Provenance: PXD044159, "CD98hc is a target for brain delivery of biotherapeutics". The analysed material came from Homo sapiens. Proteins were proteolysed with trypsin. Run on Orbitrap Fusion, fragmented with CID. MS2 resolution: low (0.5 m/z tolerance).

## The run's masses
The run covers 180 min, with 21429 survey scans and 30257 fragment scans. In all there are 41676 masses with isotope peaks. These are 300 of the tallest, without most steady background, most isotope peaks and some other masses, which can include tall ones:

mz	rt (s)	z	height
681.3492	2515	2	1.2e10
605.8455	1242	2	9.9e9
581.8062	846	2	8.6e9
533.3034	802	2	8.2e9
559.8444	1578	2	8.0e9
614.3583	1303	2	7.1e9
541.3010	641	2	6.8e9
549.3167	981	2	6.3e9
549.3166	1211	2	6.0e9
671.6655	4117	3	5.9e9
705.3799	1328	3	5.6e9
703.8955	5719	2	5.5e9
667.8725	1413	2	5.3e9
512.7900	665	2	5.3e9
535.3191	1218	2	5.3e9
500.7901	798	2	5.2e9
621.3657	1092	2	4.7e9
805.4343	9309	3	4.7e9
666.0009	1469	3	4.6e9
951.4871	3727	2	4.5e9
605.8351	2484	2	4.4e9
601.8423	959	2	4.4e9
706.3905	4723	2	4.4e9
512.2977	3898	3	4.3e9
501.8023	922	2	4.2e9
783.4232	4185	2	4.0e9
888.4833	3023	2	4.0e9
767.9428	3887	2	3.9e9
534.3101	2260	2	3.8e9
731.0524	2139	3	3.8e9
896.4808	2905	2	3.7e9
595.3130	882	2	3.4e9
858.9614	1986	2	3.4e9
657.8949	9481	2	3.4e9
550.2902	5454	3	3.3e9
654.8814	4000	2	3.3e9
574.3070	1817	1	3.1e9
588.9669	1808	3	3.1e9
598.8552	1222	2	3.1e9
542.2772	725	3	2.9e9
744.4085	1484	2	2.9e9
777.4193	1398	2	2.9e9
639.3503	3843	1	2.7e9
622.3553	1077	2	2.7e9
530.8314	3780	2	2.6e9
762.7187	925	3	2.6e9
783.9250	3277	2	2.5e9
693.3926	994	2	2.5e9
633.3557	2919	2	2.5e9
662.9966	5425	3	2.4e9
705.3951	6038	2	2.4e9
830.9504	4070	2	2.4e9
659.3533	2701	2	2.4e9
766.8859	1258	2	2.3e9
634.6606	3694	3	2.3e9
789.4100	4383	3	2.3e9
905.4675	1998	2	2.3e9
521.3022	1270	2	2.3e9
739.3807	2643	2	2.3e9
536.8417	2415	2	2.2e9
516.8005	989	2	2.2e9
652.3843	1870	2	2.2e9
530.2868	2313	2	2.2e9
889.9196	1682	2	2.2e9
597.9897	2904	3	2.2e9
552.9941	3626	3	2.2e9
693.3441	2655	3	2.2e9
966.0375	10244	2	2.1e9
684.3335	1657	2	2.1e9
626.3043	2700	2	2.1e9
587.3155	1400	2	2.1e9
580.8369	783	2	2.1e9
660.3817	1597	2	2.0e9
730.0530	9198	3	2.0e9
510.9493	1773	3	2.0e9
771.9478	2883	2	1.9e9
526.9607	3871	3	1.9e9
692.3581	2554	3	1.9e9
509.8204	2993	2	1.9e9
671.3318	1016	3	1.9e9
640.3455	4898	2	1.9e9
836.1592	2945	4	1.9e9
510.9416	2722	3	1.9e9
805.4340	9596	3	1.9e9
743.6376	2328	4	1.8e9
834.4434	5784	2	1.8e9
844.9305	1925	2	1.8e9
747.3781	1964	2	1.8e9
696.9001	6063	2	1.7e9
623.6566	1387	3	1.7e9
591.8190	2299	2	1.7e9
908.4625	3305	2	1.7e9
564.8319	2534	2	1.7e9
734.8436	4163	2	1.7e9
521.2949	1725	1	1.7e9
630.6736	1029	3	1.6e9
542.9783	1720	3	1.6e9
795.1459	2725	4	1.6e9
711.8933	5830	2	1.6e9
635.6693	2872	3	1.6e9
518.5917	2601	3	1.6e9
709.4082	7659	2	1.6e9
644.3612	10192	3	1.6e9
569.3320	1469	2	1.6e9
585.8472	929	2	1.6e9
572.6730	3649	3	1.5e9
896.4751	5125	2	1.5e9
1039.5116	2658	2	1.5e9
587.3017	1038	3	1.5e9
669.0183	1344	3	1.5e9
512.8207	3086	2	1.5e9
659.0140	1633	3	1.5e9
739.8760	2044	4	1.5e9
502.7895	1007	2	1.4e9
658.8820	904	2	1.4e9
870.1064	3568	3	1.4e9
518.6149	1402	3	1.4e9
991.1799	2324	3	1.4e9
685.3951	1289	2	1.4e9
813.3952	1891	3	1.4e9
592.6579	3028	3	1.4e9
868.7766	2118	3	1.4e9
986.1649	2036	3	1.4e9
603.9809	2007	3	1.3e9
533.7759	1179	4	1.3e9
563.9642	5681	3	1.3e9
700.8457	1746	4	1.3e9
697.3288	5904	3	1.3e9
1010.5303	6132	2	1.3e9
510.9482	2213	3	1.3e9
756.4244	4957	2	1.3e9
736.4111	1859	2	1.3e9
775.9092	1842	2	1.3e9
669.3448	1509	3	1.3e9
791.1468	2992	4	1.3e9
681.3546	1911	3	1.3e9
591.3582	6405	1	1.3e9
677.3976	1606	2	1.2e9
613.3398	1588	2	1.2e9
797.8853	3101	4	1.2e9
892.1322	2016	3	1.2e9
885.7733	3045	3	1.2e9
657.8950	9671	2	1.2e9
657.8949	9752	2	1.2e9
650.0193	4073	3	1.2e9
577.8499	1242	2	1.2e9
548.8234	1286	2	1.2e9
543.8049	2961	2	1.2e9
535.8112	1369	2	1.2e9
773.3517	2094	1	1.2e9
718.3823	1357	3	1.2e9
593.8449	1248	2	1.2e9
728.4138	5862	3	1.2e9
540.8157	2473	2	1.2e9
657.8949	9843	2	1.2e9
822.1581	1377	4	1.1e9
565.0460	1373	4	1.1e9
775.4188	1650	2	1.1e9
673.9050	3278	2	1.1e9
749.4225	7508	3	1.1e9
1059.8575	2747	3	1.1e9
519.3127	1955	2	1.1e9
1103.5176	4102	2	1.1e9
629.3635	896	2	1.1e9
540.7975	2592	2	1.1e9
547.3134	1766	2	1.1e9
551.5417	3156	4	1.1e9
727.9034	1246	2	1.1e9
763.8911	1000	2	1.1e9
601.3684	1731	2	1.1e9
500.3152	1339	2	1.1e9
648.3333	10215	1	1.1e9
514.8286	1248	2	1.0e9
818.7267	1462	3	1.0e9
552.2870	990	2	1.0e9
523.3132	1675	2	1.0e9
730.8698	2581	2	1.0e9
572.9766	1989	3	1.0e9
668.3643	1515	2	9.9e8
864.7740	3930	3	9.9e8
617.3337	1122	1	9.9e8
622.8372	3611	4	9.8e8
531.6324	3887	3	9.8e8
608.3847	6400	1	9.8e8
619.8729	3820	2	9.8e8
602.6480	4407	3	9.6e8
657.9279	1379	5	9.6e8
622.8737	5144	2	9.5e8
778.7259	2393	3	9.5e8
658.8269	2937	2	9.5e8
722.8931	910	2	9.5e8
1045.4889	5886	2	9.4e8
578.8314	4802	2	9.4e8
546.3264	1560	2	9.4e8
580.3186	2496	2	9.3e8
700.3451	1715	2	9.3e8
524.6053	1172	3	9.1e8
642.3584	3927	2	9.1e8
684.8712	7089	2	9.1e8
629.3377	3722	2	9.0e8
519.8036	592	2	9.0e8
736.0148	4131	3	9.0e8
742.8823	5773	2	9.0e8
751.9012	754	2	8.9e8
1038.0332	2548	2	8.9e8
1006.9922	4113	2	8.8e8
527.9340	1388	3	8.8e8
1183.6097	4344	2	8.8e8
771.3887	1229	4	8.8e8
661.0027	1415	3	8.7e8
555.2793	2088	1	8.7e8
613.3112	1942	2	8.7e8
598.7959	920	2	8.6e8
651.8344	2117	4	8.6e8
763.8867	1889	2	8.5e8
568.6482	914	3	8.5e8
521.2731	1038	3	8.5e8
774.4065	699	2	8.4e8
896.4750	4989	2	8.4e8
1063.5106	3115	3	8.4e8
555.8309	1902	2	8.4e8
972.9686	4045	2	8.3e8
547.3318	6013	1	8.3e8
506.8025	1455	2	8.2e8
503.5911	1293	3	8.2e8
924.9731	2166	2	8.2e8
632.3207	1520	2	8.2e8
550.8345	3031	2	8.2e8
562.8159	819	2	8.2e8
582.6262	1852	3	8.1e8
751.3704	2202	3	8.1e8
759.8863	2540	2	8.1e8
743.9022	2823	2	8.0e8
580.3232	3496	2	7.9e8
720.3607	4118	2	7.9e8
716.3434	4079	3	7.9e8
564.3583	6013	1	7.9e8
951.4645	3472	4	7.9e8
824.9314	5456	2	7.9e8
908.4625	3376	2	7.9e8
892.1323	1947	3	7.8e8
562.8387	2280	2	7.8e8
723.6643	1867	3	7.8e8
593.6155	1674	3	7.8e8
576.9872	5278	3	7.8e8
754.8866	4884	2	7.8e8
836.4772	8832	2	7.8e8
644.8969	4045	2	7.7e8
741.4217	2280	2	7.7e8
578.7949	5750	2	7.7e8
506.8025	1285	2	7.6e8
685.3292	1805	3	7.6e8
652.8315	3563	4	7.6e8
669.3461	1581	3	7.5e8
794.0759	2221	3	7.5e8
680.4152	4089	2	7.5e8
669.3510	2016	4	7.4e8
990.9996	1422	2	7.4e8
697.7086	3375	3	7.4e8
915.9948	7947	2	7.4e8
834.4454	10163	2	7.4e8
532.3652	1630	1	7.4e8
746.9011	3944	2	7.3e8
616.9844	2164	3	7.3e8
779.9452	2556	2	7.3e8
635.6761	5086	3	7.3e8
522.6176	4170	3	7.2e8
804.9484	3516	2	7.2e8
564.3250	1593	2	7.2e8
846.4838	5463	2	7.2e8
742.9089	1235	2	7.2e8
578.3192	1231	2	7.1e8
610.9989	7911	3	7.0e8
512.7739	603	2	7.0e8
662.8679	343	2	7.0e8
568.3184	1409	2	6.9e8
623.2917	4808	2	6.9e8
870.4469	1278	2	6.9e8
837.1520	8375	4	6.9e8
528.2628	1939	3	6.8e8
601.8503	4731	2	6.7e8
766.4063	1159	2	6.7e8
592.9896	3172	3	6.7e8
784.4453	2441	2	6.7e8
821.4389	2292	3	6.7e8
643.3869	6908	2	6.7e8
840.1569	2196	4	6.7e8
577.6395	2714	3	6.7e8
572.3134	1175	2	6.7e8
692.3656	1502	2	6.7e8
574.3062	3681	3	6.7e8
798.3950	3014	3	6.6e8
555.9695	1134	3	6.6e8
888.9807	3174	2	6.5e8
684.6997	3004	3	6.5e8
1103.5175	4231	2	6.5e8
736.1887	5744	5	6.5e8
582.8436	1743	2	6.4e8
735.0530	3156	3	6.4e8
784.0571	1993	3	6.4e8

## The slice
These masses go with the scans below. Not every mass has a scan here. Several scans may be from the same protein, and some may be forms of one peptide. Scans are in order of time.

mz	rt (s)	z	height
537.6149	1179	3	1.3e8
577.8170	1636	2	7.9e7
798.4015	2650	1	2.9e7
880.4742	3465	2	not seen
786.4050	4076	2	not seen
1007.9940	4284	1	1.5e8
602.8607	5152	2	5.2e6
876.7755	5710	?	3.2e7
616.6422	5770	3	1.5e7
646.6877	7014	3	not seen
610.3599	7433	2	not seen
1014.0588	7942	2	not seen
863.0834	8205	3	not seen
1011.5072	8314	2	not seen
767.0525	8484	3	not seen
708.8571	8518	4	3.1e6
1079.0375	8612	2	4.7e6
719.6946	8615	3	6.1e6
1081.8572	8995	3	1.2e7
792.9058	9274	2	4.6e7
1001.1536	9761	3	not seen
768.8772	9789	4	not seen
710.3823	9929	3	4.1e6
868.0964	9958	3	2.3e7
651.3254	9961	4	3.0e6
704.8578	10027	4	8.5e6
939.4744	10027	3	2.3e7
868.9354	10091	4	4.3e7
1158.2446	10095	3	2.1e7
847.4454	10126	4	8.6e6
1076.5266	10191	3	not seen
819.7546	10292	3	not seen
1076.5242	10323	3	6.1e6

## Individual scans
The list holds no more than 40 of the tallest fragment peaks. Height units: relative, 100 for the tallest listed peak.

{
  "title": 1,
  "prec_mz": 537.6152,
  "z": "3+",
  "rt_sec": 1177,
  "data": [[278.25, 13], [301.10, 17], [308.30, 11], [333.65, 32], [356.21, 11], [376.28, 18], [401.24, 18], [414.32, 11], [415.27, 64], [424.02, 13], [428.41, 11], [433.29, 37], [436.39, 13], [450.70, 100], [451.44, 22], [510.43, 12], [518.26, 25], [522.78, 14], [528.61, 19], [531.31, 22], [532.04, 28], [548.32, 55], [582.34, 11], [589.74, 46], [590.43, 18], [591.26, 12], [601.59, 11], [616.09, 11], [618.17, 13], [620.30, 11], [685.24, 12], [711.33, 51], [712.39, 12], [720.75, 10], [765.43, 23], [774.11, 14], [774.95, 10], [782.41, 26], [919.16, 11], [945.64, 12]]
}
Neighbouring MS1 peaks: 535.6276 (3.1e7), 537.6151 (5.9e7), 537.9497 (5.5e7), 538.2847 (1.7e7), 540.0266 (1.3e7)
Proposed sequence: not identified

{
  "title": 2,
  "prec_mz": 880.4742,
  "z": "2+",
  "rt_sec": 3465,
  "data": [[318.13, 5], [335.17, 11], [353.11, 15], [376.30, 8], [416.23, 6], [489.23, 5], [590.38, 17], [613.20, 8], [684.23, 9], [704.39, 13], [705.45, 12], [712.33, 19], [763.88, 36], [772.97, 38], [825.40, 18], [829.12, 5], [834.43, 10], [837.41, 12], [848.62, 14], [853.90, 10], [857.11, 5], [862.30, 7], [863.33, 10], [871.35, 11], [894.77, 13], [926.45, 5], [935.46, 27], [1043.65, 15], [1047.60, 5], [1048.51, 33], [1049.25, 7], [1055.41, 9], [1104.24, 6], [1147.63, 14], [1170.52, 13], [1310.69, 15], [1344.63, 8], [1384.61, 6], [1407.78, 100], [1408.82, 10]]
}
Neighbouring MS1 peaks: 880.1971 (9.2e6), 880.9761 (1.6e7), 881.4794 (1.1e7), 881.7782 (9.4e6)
Proposed sequence: SQHPYVLTEDTLK[TMT6plex]
Reliability: confident, 99%
Could also be: nothing close
Labelled peaks:
ion	m/z
b3-18	335.17
b3	353.11
y1	376.30
y2	489.23
y3	590.38
b5	613.20
y10^2	704.39
b6	712.33
y11-18^2	763.88
y11^2	772.97
b7	825.40
y5	834.43
y12^2	837.41
parent-18^2	871.35
b8	926.45
y6	935.46
y7	1048.51
b9	1055.41
y8	1147.63
b10	1170.52
y9	1310.69
b12	1384.61
y10	1407.78
y10 isotope	1408.82

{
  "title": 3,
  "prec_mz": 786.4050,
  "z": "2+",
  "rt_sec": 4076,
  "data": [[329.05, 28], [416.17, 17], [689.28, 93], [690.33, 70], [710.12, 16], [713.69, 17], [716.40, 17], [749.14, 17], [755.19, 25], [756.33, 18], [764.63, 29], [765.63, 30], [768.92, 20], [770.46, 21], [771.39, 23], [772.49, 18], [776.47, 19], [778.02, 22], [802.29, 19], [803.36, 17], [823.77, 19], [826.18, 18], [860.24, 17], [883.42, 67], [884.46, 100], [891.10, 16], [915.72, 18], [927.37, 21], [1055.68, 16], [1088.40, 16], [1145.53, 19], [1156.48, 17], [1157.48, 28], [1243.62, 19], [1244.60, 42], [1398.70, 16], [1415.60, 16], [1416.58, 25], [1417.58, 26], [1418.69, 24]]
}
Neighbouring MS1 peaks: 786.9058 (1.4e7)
Proposed sequence: [TMT6plex]-GETGDLGPMGVPGR
Reliability: fairly confident, 90%
Could also be: nothing close
Labelled peaks:
ion	m/z
y3	329.05
b2	416.17
b5	689.28
y8	770.46
b6	802.29
y9	883.42
y11	1055.68
y12	1156.48
b11	1243.62

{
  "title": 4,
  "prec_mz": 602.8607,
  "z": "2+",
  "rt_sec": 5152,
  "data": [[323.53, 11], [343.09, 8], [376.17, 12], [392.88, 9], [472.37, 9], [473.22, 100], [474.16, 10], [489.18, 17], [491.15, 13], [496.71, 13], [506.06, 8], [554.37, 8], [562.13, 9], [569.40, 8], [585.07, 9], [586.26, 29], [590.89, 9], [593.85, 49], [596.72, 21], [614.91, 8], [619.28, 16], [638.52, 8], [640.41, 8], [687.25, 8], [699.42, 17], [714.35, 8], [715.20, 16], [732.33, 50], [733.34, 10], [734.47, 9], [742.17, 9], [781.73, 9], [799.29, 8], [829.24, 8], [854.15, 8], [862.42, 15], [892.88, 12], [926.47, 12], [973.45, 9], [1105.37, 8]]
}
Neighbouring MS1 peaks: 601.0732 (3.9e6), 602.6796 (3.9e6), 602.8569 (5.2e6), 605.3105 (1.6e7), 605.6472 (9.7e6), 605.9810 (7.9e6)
Proposed sequence: QDVYLLPK[TMT6plex]
Reliability: confident, 99%
Could also be: nothing close
Labelled peaks:
ion	m/z
b3	343.09
y1	376.17
y2	473.22
y2 isotope	474.16
b4-17	489.18
b4	506.06
y3-17	569.40
y3	586.26
parent-18^2	593.85
b5	619.28
y4	699.42
b6-18	714.35
b6-17	715.20
b6	732.33
b6 isotope	733.34
b7	829.24
y5	862.42

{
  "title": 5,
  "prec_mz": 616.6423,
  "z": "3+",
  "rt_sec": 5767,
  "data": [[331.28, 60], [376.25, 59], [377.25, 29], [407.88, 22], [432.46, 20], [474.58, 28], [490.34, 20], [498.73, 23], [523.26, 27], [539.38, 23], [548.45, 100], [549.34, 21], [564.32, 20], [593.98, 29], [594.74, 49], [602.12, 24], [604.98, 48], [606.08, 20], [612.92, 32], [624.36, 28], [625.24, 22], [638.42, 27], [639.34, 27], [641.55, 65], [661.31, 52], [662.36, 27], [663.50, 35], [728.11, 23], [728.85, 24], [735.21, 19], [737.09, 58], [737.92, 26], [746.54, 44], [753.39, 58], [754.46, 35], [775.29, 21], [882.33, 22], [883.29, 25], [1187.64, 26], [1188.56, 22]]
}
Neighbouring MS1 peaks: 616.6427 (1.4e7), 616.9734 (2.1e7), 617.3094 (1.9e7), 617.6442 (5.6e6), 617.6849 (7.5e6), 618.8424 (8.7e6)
Proposed sequence: HINMDGTINVDDFK[TMT6plex]
Reliability: fairly confident, 85%
Could also be: something else [doubtful, 15%]
Labelled peaks:
ion	m/z
y1	376.25
b9^2	498.73
y2	523.26
b10-18^2	539.38
b10^2	548.45
y3	638.42
b12^2	663.50
b13^2	737.09
y4	753.39
y4 isotope	754.46
b8	882.33

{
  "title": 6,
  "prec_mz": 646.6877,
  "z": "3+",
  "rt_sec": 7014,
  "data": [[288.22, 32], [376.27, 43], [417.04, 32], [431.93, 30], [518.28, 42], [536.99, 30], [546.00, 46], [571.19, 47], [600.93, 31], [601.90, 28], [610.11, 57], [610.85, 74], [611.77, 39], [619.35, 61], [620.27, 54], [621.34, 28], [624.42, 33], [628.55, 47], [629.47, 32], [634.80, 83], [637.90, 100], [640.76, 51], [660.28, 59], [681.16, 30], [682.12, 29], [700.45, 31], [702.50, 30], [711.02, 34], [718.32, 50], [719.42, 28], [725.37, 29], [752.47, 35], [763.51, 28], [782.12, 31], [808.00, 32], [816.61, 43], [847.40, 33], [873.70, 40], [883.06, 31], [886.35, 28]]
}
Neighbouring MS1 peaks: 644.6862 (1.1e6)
Proposed sequence: [TMT6plex]-VAVVTYNN[Deamidated]EVTTEIR
Reliability: tentative, 45%
Could also be: [TMT6plex]-VAVVTYN[Deamidated]NEVTTEIR [doubtful, 30%]; [TMT6plex]-VAVVTYNNEVTTEIR selected as M+1 [doubtful, 10%]; something else [doubtful, 15%]
Labelled peaks under the best match:
ion	m/z
y2	288.22
b6^2	431.93
y4	518.28
b9^2	610.85
y5	619.35
parent-18^3	640.76
b10^2	660.28
b11^2	711.02
y6	718.32
y6 isotope	719.42
y7	847.40

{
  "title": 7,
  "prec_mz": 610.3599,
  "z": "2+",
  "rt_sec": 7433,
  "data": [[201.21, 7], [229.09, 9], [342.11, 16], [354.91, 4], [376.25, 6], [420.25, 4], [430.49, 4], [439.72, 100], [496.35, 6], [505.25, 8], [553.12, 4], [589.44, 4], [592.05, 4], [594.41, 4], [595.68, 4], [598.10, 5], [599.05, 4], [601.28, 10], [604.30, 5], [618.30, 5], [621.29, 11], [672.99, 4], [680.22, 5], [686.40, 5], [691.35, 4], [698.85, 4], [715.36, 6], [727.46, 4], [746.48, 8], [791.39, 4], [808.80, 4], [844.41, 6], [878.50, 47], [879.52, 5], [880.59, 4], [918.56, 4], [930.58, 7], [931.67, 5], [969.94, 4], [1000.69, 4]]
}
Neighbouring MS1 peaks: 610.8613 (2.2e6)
Proposed sequence: DLIPYLEK[TMT6plex]
Reliability: confident, 99%
Could also be: nothing close
Labelled peaks:
ion	m/z
a2	201.21
b2	229.09
b3	342.11
y1	376.25
y5^2	439.72
y6^2	496.35
y2	505.25
parent-18^2	601.28
y3	618.30
b6	715.36
b7	844.41
y5	878.50
y5 isotope	879.52

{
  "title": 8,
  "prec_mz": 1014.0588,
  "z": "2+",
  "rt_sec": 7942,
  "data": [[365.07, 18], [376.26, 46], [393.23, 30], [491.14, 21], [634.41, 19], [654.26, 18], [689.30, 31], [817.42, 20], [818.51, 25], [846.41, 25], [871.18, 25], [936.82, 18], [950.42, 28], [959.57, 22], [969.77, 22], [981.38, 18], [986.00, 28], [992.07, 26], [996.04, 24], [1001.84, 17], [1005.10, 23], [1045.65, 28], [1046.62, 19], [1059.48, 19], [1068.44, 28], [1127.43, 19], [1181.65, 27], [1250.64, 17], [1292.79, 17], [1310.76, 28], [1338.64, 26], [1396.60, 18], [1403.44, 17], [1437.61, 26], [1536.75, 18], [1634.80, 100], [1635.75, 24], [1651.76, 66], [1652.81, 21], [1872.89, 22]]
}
Proposed sequence: [TMT6plex]-YPNIELSYEVVDK[TMT6plex]
Reliability: confident, 99%
Could also be: nothing close
Labelled peaks:
ion	m/z
a1	365.07
y1	376.26
b1	393.23
y2	491.14
y4	689.30
y5	818.51
b5	846.41
b6	959.57
y6	981.38
parent-18^2	1005.10
y7	1068.44
y8	1181.65
y9-18	1292.79
y9	1310.76
b9	1338.64
b10	1437.61
b11	1536.75
y12	1634.80
y12 isotope	1635.75
b12	1651.76
b12 isotope	1652.81

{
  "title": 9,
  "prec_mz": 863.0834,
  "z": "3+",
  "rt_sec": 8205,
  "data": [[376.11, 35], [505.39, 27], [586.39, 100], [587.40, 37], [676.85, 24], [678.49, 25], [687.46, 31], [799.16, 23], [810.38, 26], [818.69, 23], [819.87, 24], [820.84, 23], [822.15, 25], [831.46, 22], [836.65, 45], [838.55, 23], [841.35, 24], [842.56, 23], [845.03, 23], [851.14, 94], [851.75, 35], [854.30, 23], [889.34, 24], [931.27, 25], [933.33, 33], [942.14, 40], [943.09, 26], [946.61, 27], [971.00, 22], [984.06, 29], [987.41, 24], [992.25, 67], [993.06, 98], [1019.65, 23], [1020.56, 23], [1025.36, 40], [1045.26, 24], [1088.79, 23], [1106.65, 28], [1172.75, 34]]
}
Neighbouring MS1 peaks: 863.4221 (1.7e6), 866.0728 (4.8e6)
Proposed sequence: MQEAMTQEVSDVFSDTTTPIK[TMT6plex]
Reliability: leaning, 70%
Could also be: something else [doubtful, 30%]
Labelled peaks:
ion	m/z
y1	376.11
y3	586.39
y3 isotope	587.40
y4	687.46
y13^2	819.87
y6	889.34
b8-18	931.27
y7-17	987.41
b18-18^2	992.25
b20^2	1106.65

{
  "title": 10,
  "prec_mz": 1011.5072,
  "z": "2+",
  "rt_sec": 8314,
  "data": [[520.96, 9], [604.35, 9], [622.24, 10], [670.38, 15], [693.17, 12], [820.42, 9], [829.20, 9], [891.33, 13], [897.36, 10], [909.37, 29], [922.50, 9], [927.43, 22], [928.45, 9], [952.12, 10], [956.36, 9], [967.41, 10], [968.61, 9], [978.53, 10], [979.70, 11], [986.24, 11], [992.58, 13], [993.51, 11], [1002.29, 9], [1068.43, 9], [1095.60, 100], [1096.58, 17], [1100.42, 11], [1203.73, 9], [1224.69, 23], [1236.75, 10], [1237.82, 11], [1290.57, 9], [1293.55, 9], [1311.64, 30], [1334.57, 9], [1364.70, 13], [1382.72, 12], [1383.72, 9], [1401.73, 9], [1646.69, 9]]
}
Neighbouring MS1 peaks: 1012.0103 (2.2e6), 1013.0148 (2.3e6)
Proposed sequence: EVYTFASEPNDVFFK[TMT6plex]
Reliability: confident, 99%
Could also be: nothing close
Labelled peaks:
ion	m/z
b5-18	622.24
y3	670.38
y13^2	897.36
b8-18	909.37
b8	927.43
b8 isotope	928.45
y7	1095.60
y7 isotope	1096.58
y8	1224.69
y9	1311.64
b12-18	1334.57
y10-18	1364.70
y10	1382.72
y10 isotope	1383.72
b14	1646.69

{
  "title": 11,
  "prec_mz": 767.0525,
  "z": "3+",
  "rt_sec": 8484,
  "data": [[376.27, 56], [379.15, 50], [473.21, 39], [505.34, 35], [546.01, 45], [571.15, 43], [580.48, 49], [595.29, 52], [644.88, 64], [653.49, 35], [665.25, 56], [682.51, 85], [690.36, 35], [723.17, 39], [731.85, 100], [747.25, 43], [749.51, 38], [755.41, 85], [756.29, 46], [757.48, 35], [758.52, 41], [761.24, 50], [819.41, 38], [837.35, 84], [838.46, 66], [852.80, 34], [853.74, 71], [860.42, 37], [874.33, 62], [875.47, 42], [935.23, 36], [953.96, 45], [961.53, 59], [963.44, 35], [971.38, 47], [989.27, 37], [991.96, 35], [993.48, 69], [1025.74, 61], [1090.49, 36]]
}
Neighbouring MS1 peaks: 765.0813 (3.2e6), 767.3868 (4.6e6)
Proposed sequence: [TMT6plex]-ELAFALDTSEGVNQDTFGR
Reliability: confident, 99%
Could also be: nothing close
Labelled peaks:
ion	m/z
y3	379.15
y5	595.29
b11^2	682.51
b4	690.36
b12^2	731.85
y7	837.35
b14^2	852.80
y9	993.48
b8	1090.49

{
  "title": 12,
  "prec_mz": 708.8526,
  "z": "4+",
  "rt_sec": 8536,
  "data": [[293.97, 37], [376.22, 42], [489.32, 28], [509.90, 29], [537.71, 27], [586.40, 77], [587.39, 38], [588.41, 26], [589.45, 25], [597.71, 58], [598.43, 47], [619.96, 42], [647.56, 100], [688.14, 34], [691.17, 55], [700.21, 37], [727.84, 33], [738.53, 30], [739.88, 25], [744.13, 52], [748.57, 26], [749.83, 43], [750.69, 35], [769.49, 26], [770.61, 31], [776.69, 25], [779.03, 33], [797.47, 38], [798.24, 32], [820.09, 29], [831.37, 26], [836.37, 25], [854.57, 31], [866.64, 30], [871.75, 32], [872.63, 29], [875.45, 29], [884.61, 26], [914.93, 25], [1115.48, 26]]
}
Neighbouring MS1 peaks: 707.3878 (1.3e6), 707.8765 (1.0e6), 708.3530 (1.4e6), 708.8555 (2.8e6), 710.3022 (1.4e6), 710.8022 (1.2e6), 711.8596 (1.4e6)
Proposed sequence: [TMT6plex]-M[Oxidation]QEAMTQEVSDVFSDTTTPIK[TMT6plex]
Reliability: tentative, 50%
Could also be: [TMT6plex]-MQEAM[Oxidation]TQEVSDVFSDTTTPIK[TMT6plex] [tentative, 40%]
The peaks do not settle the modification site.
Labelled peaks under the best match:
ion	m/z
y3^2	293.97
y1	376.22
y2	489.32
y3	586.40
y3 isotope	587.39
y9^2	619.96
b10^2	691.17
b11^2	748.57
y12^2	770.61
y13^2	820.09
b5	836.37
b13^2	871.75
y14-18^2	875.45
y14^2	884.61
b14^2	914.93
b18-18^2 or b18-17^2	1115.48

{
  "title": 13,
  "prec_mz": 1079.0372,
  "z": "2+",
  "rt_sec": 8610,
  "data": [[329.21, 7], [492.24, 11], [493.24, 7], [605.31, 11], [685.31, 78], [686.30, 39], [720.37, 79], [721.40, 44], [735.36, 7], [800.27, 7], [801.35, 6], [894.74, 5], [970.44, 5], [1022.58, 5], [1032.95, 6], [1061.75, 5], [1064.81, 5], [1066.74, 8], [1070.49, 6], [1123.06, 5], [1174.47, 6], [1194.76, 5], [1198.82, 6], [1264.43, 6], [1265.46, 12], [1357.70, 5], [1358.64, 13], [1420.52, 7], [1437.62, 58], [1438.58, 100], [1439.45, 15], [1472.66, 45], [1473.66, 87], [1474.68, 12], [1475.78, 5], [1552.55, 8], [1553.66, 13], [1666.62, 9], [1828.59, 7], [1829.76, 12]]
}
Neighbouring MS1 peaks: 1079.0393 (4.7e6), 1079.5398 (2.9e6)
Proposed sequence: [TMT6plex]-VYIDPFTYEDPNEAVR
Reliability: fairly confident, 90%
Could also be: nothing close
Labelled peaks:
ion	m/z
b1	329.21
b2	492.24
b3	605.31
y6	685.31
y6 isotope	686.30
b4	720.37
b4 isotope	721.40
y7	800.27
b9	1357.70
y12-17	1420.52
y12	1437.62
b10	1472.66
y13	1552.55
b12-17	1666.62

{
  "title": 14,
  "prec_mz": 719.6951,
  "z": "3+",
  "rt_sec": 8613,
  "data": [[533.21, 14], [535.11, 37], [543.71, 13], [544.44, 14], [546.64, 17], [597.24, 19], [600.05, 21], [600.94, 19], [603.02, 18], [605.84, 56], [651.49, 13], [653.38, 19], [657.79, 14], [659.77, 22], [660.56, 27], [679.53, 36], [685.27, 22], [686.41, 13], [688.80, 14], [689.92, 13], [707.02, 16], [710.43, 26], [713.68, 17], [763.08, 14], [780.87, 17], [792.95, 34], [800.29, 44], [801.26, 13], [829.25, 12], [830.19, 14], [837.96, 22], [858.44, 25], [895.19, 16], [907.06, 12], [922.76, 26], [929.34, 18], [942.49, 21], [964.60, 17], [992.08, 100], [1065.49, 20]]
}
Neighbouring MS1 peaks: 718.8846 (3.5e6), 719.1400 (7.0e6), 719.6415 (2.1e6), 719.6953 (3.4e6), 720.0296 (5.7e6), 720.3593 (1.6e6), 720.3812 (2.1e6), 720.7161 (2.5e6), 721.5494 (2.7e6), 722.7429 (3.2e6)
Proposed sequence: [TMT6plex]-VYIDPFTYEDPNEAVR
Reliability: fairly confident, 90%
Could also be: nothing close
Labelled peaks:
ion	m/z
y9^2	546.64
y10^2	597.24
b8-18^2	605.84
b9^2	679.53
y6	685.27
parent-18^3	713.68
y7	800.29
y7 isotope	801.26
b13^2	907.06
y8	929.34
b14^2	942.49
b6	964.60
b15^2	992.08
b7	1065.49

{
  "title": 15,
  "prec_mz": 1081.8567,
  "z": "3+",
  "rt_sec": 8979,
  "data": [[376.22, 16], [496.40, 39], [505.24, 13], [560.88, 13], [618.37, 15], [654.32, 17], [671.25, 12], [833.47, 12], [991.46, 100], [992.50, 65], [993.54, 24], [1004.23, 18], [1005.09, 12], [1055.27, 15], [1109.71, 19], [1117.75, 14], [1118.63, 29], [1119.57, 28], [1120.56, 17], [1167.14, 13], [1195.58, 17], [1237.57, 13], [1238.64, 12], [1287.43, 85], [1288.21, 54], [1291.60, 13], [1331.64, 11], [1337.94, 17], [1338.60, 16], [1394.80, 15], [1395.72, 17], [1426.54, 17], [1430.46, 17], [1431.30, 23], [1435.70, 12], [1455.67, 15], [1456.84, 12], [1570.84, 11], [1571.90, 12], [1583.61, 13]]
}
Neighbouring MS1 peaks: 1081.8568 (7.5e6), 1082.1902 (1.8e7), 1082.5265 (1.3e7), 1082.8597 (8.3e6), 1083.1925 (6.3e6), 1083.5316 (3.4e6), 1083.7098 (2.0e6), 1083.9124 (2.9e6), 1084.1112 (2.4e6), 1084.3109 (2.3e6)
Proposed sequence: VSVVANTPSGPVEAFDFDEYQPEM[Oxidation]LEK[TMT6plex]
Reliability: tentative, 60%
Could also be: VSVVANTPSGPVEAFDFDEYQP[Oxidation]EMLEK[TMT6plex] [doubtful, 35%]
The peaks do not settle the modification site.
Labelled peaks under the best match:
ion	m/z
y1	376.22
y6^2	496.40
y2	505.24
y3	618.37
b7-17	654.32
b7	671.25
y6	991.46
y6 isotope	992.50
y14^2	1004.23
y7	1119.57
y7 isotope	1120.56
b13	1237.57
y20^2	1287.43
b14-17	1291.60
y21^2	1337.94
y22^2	1394.80
y23^2	1430.46
b15	1455.67
b15 isotope	1456.84
b16	1570.84
b16 isotope	1571.90

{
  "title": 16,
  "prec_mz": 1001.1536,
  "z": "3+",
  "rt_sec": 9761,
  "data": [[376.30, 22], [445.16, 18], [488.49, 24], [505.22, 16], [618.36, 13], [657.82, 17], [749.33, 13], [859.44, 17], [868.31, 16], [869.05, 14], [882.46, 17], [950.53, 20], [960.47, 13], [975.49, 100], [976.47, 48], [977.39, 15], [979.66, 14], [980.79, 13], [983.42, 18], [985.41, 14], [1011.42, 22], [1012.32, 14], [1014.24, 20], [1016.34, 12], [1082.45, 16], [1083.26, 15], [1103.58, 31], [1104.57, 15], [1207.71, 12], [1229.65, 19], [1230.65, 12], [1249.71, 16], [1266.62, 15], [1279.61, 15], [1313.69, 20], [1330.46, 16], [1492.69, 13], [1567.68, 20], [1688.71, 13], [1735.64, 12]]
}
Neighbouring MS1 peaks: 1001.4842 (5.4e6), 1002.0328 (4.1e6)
Proposed sequence: [TMT6plex]-NTPSGPVEAFDFDEYQPEMLEK[TMT6plex]
Reliability: confident, 99%
Could also be: nothing close
Labelled peaks:
ion	m/z
y1	376.30
b2	445.16
y6^2	488.49
y2	505.22
y3	618.36
y4	749.33
b14-18^2	859.44
b14^2	868.31
b7	882.46
y13^2	960.47
y6	975.49
y6 isotope	976.47
a8	983.42
b8	1011.42
b8 isotope	1012.32
b16^2	1014.24
b9	1082.45
y7	1103.58
y7 isotope	1104.57
b10	1229.65
y8	1266.62
b21^2	1313.69
y10-18	1492.69
b14	1735.64

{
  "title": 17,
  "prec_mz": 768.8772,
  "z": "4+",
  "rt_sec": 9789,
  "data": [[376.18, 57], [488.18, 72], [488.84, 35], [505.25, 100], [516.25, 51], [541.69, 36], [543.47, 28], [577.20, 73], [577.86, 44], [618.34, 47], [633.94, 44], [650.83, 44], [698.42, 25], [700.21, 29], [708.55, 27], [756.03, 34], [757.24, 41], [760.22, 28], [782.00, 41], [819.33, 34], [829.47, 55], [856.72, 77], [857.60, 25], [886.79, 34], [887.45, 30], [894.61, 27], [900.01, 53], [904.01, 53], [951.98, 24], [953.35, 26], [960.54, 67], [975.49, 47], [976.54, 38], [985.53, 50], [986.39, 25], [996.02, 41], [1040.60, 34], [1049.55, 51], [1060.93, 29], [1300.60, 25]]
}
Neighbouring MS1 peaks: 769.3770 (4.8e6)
Against scan 16, this peptide measures about 71.04 Da heavier. Recurring here: scan 16's y1, y2, y3, y6 and y13^2. Moved by the same mass, divided by the ion's charge: that scan's b2 to 516.25 (b3 here), b7 to 953.35 (b8 here), b10 to 1300.60 (b11 here), b14^2 to 904.01 (b15^2 here), b16^2 to 1049.55 (b17^2 here).
Proposed sequence: [TMT6plex]-ANTPSGPVEAFDFDEYQPEMLEK[TMT6plex]
Reliability: confident, 99%
Could also be: nothing close
Labelled peaks:
ion	m/z
y1	376.18
a3 or y6^2	488.18
y2	505.25
b3	516.25
y3	618.34
y8^2	633.94
b11^2	650.83
y9^2	698.42
b5	700.21
b12^2	708.55
y10^2	756.03
b6	757.24
b13^2	782.00
y11^2	829.47
y12^2	886.79
b15^2	904.01
b8	953.35
y13^2	960.54
y6	975.49
b16^2	985.53
y14^2	996.02
b17-18^2	1040.60
b17^2	1049.55
y15^2	1060.93
b11	1300.60

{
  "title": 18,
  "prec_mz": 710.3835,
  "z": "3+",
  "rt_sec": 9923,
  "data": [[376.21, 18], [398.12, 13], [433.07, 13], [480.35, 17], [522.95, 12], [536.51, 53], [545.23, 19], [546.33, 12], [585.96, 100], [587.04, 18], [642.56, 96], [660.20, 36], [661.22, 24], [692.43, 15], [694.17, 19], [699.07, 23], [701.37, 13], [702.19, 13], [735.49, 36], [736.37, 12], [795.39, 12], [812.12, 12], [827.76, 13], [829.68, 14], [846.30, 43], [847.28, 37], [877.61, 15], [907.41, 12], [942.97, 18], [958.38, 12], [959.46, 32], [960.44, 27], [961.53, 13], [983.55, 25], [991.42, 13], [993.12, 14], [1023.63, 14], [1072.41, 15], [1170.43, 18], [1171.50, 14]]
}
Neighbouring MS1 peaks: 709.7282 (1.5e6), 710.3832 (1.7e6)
Proposed sequence: [TMT6plex]-SMPDAMPLPGVGEELK[TMT6plex]
Reliability: tentative, 40%
Could also be: something else [tentative, 60%]
Labelled peaks:
ion	m/z
y1	376.21
b8^2	536.51
b3	545.23
y9^2	585.96
b4	660.20
y12^2	735.49
b15^2	877.61
y15^2	907.41
b7	959.46
y7	960.44
y7 isotope	961.53
b8	1072.41

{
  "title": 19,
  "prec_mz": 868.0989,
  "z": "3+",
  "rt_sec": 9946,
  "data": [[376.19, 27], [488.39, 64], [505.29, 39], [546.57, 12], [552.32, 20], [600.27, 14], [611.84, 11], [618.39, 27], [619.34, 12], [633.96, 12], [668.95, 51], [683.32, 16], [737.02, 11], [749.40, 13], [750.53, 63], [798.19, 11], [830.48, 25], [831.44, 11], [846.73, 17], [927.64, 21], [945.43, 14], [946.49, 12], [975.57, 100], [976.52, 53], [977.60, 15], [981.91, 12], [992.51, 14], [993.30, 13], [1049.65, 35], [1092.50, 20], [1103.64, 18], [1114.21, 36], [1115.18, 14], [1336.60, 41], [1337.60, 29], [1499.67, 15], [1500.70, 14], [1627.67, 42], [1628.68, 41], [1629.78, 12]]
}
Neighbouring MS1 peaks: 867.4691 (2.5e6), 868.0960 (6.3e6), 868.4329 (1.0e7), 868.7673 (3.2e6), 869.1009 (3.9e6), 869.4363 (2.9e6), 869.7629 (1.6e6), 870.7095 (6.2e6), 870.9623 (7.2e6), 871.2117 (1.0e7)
Relative to scan 16, this peptide measures about 399.16 Da lighter. Shared peaks include that scan's y1, y2, y3, y4, y6, y6^2 and y7. Shifted by that mass, divided by the ion's charge: that scan's b9 to 683.32 (b5 here), b10 to 830.48 (b6 here), b14 to 1336.60 (b10 here), b14^2 to 668.95 (b10^2 here), b21^2 to 1114.21 (b17^2 here).
Proposed sequence: [TMT6plex]-GPVEAFDFDEYQPEMLEK[TMT6plex]
Reliability: confident, 99%
Could also be: nothing close
Labelled peaks:
ion	m/z
y1	376.19
y6^2	488.39
y2	505.29
y7^2	552.32
y3-18	600.27
y3	618.39
y3 isotope	619.34
y8^2	633.96
b10^2	668.95
b5	683.32
y4	749.40
b11^2	750.53
b6	830.48
b6 isotope	831.44
b14^2	927.64
b7	945.43
y6	975.57
y6 isotope	976.52
b16^2	1049.65
b8	1092.50
y7	1103.64
b17^2	1114.21
b10	1336.60
b10 isotope	1337.60
b11	1499.67
b11 isotope	1500.70
b12	1627.67
b12 isotope	1628.68

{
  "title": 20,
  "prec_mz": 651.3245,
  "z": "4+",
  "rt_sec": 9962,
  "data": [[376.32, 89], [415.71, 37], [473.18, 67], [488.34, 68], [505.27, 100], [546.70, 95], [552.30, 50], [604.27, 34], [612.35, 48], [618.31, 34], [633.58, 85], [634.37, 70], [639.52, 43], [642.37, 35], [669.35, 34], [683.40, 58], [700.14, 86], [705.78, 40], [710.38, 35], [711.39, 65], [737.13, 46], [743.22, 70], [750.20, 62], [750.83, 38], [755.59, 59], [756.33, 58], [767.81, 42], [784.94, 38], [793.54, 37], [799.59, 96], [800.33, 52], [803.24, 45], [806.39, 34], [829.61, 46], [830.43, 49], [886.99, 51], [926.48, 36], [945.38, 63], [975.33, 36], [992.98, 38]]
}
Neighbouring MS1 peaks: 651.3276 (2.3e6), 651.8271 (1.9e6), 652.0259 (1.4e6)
Same neutral mass as scan 19, in a different charge state and at about the same time. Shared peaks include that scan's b5, b6, b7, b11^2, y1, y2 and y3.
Proposed sequence: [TMT6plex]-GPVEAFDFDEYQPEMLEK[TMT6plex]
Reliability: confident, 99%
Could also be: nothing close
Labelled peaks:
ion	m/z
y1	376.32
y2	505.27
b9^2	604.27
b4	612.35
y3	618.31
b5	683.40
b11^2	750.83
y10^2	756.33
y11^2	829.61
b6	830.43
y12^2	886.99
b7	945.38
b15^2	992.98

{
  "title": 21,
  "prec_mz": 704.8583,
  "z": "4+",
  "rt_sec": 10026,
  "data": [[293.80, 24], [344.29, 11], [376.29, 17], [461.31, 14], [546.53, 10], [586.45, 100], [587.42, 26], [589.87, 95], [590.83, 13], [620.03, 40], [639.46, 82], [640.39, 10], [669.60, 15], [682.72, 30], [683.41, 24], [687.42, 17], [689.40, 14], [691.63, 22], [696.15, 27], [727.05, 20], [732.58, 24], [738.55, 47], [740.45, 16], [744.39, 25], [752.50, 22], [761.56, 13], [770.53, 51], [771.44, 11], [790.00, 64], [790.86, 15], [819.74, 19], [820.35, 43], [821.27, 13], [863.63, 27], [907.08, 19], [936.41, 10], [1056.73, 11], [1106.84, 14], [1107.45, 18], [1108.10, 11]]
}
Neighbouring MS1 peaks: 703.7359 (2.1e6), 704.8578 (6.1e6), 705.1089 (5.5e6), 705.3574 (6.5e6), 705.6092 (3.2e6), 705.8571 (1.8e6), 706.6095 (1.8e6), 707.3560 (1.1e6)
Proposed sequence: [TMT6plex]-MQEAMTQEVSDVFSDTTTPIK[TMT6plex]
Reliability: confident, 99%
Could also be: nothing close
Labelled peaks:
ion	m/z
y3^2	293.80
y4^2	344.29
y1	376.29
a2 or b6^2	461.31
y8^2	546.53
y3	586.45
y3 isotope	587.42
b8^2	589.87
y9^2	620.03
b9^2	639.46
y10^2	669.60
b10^2	682.72
y4	687.42
b4	689.40
y11^2	727.05
b11^2	740.45
y12-18^2	761.56
y12^2	770.53
b12^2	790.00
b5	820.35
b5 isotope	821.27
b13^2	863.63
b14^2	907.08

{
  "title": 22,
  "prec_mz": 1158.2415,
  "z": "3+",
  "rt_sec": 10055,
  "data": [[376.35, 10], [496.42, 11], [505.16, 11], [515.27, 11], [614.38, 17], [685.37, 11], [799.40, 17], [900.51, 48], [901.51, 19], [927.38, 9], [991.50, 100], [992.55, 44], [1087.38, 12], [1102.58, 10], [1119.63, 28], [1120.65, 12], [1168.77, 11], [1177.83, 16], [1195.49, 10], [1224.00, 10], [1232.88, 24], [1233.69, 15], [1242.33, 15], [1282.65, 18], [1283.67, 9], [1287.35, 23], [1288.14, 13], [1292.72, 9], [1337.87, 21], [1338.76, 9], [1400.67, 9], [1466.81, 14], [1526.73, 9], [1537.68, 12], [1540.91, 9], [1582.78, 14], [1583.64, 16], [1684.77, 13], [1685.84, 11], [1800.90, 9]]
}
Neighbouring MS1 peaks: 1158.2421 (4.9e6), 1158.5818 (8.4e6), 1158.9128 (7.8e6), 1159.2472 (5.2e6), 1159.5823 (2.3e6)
Proposed sequence: [TMT6plex]-VSVVANTPSGPVEAFDFDEYQPEM[Oxidation]LEK[TMT6plex]
Reliability: confident, 99%
Could also be: nothing close
Labelled peaks:
ion	m/z
y1	376.35
y6^2	496.42
y2	505.16
b3	515.27
b4	614.38
b5	685.37
b6	799.40
b7 or b16^2	900.51
y6	991.50
y6 isotope	992.55
y7-17	1102.58
y7	1119.63
y7 isotope	1120.65
b20-18^2	1168.77
b20^2	1177.83
y18^2	1195.49
y8	1282.65
y8 isotope	1283.67
y20^2	1287.35
b12 or y21^2	1337.87
b13	1466.81
y10	1526.73
b14	1537.68
b15	1684.77
b15 isotope	1685.84

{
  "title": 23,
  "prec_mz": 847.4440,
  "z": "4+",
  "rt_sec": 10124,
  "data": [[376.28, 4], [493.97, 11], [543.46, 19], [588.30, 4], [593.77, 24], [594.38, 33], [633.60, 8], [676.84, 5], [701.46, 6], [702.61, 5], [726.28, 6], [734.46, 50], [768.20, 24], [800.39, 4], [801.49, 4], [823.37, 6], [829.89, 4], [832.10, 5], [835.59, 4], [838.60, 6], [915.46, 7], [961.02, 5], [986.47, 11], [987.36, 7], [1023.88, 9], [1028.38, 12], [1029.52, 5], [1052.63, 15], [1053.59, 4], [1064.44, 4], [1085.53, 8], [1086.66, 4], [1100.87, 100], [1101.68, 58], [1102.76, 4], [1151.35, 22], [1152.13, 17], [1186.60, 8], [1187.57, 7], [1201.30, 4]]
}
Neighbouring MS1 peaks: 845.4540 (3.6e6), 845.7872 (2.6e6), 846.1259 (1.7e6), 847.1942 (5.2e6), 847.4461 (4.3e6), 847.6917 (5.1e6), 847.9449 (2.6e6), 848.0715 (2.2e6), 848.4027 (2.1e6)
Proposed sequence: [TMT6plex]-GWDLVDAVTPGPQPTLEQLEEGGPRPLER selected as M+1
Reliability: tentative, 45%
Could also be: [TMT6plex]-GWDLVDAVTPGPQPTLEQ[Deamidated]LEEGGPRPLER [doubtful, 20%]; [TMT6plex]-GWDLVDAVTPGPQ[Deamidated]PTLEQLEEGGPRPLER [doubtful, 10%]; something else [doubtful, 25%]
Labelled peaks under the best match:
ion	m/z
b7^2	493.97
b8^2	543.46
b3	588.30
b9^2	593.77
b4	701.46
y20^3	734.46
b5	800.39
b14^2	832.10
b6	915.46
b7	986.47
b7 isotope	987.36
y18^2	1023.88
b8	1085.53
b8 isotope	1086.66
y20^2	1100.87
y21^2	1151.35
b9	1186.60
b9 isotope	1187.57

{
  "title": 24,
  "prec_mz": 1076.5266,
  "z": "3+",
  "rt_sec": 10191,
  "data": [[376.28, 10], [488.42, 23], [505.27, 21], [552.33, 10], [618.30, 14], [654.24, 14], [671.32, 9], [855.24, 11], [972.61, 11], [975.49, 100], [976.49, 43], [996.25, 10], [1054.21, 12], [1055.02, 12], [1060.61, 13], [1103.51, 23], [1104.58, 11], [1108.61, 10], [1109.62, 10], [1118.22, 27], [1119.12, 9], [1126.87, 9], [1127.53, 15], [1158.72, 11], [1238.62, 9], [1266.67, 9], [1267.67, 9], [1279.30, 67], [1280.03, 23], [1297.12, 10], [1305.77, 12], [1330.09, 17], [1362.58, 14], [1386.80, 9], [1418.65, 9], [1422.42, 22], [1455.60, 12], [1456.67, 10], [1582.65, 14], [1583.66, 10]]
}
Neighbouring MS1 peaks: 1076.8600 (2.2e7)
Compared with scan 17, this peptide measures about 155.08 Da heavier. Shared peaks include scan 17's y1, y2, y3, y6, y14^2 and y15^2. Moved by the same mass, divided by the ion's charge: scan 17's b3 to 671.32 (b7 here), b5 to 855.24 (b9 here), b8 to 1108.61 (b12 here), b11 to 1455.60 (b15 here), b17^2 to 1126.87 (b21^2 here).
Proposed sequence: VSVVANTPSGPVEAFDFDEYQPEMLEK[TMT6plex]
Reliability: confident, 99%
Could also be: nothing close
Labelled peaks:
ion	m/z
y1	376.28
y6^2	488.42
y2	505.27
y7^2 or b6-18	552.33
y3	618.30
b7-17	654.24
b7	671.32
b9	855.24
b19-18^2	972.61
y6	975.49
y6 isotope	976.49
y14^2	996.25
y15^2	1060.61
y7	1103.51
y7 isotope	1104.58
b12	1108.61
b21-18^2	1118.22
b21^2	1126.87
y17^2	1158.72
y8	1266.67
y8 isotope	1267.67
y20^2	1279.30
b24^2	1305.77
y21^2	1330.09
b25^2	1362.58
y22^2	1386.80
y23^2	1422.42
b15	1455.60
b15 isotope	1456.67

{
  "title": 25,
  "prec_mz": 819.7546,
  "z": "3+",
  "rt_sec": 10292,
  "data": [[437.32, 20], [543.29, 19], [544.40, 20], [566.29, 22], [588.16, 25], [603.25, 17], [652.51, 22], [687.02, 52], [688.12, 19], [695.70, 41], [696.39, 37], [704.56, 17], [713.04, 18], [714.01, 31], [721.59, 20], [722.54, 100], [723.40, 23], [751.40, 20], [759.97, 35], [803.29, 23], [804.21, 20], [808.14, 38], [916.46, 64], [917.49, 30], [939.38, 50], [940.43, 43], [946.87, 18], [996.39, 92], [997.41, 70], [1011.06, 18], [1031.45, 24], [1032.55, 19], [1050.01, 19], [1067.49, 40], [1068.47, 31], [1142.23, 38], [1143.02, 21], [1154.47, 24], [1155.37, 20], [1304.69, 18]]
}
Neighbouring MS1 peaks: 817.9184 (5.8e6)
Proposed sequence: [TMT6plex]-DVVFLIDGSQSAGPEFQ[Deamidated]YVR
Reliability: confident, 98%
Could also be: nothing close
Labelled peaks:
ion	m/z
y3	437.32
b3	543.29
y4	566.29
b10^2	652.51
b11-18^2	687.02
b11^2	695.70
y13^2	714.01
b12-18^2	722.54
b13^2	759.97
b5	803.29
b14^2	808.14
b6	916.46
b6 isotope	917.49
y7	939.38
b16^2	946.87
y8	996.39
y8 isotope	997.41
b17^2	1011.06
b7	1031.45
b7 isotope	1032.55
y9	1067.49
y9 isotope	1068.47
b19^2	1142.23
y10	1154.47
y10 isotope	1155.37

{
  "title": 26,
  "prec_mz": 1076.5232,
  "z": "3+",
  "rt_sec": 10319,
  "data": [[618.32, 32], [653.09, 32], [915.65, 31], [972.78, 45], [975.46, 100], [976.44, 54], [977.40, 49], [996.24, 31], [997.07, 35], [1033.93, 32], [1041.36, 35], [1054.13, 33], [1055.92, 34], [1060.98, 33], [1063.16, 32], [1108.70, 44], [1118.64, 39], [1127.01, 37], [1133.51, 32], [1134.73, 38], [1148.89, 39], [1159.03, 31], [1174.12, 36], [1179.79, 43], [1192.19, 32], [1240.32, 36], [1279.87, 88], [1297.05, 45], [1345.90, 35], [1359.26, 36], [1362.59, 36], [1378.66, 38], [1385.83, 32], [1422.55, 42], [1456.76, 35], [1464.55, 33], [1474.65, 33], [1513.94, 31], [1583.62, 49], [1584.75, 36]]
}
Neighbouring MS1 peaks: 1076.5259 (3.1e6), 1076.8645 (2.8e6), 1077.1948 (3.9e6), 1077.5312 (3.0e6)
Same precursor as scan 24, but 2 min later. Recurring here: that scan's b21^2, b25^2, y3, y6, y14^2, y15^2, y17^2 and y23^2.
Proposed sequence: VSVVANTPSGPVEAFDFDEYQPEMLEK[TMT6plex]
Reliability: tentative, 60%
Could also be: something else [tentative, 40%]
Labelled peaks:
ion	m/z
y3	618.32
y6	975.46
y6 isotope	976.44
y14^2	996.24
y15^2	1060.98
b20^2	1063.16
b12	1108.70
b21^2	1127.01
y17^2	1159.03
b23^2	1240.32
b25^2	1362.59
y23^2	1422.55

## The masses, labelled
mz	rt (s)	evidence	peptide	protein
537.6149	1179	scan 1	not assigned	-
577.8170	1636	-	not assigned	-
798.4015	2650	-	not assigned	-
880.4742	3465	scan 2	SQHPYVLTEDTLK[TMT6plex]	COL6A3
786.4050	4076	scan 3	[TMT6plex]-GETGDLGPMGVPGR	COL6A3
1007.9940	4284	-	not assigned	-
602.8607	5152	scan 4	QDVYLLPK[TMT6plex]	AHCYL1 (or a close relative)
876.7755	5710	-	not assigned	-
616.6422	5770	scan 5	HINMDGTINVDDFK[TMT6plex]	SNRNP200
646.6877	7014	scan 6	[TMT6plex]-VAVVTYNN[Deamidated]EVTTEIR (modification uncertain)	COL6A3
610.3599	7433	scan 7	DLIPYLEK[TMT6plex]	SNRNP200
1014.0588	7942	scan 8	[TMT6plex]-YPNIELSYEVVDK[TMT6plex]	SNRNP200
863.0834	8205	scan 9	MQEAMTQEVSDVFSDTTTPIK[TMT6plex] (uncertain)	VCL, if the peptide is right
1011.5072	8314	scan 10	EVYTFASEPNDVFFK[TMT6plex]	COL6A3
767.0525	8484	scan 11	[TMT6plex]-ELAFALDTSEGVNQDTFGR	COL6A3
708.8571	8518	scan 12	[TMT6plex]-M[Oxidation]QEAMTQEVSDVFSDTTTPIK[TMT6plex] (site uncertain)	VCL
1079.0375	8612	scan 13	[TMT6plex]-VYIDPFTYEDPNEAVR	EPHB3 (or a close relative)
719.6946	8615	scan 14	[TMT6plex]-VYIDPFTYEDPNEAVR	EPHB3 (or a close relative)
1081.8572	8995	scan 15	VSVVANTPSGPVEAFDFDEYQPEM[Oxidation]LEK[TMT6plex] (site uncertain)	COL6A3
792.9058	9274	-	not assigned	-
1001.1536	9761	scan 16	[TMT6plex]-NTPSGPVEAFDFDEYQPEMLEK[TMT6plex]	COL6A3
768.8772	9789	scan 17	[TMT6plex]-ANTPSGPVEAFDFDEYQPEMLEK[TMT6plex]	COL6A3
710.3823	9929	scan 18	[TMT6plex]-SMPDAMPLPGVGEELK[TMT6plex] (only a guess)	AHCYL1, if the peptide is right
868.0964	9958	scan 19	[TMT6plex]-GPVEAFDFDEYQPEMLEK[TMT6plex]	COL6A3
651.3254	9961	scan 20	[TMT6plex]-GPVEAFDFDEYQPEMLEK[TMT6plex]	COL6A3
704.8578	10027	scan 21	[TMT6plex]-MQEAMTQEVSDVFSDTTTPIK[TMT6plex]	VCL
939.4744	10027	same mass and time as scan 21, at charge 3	[TMT6plex]-MQEAMTQEVSDVFSDTTTPIK[TMT6plex]	VCL
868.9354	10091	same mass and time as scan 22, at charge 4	[TMT6plex]-VSVVANTPSGPVEAFDFDEYQPEM[Oxidation]LEK[TMT6plex]	COL6A3
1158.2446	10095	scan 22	[TMT6plex]-VSVVANTPSGPVEAFDFDEYQPEM[Oxidation]LEK[TMT6plex]	COL6A3
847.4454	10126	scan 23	[TMT6plex]-GWDLVDAVTPGPQPTLEQLEEGGPRPLER selected as M+1 (only a guess)	INF2, if the peptide is right
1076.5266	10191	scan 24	VSVVANTPSGPVEAFDFDEYQPEMLEK[TMT6plex]	COL6A3
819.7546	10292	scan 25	[TMT6plex]-DVVFLIDGSQSAGPEFQ[Deamidated]YVR	COL6A3
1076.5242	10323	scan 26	VSVVANTPSGPVEAFDFDEYQPEMLEK[TMT6plex] (uncertain)	COL6A3, if the peptide is right

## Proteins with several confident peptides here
- Scans 2, 3, 6, 10, 11, 15, 16, 17, 19, 20, 22, 24 and 25: 10 peptides of Collagen alpha-3(VI) chain (COL6A3, P12111). These scans cover residues 1233-1252, 1887-1913, 1919-1931, 2171-2184, 2402-2420, 2445-2459 and 2782-2796 of its 3177 residues. Scan 26 may belong here too.
- Scans 5, 7 and 8: 3 peptides of U5 small nuclear ribonucleoprotein 200 kDa helicase (SNRNP200, O75643). These scans cover residues 524-537, 1596-1603 and 2014-2026 of its 2136 residues.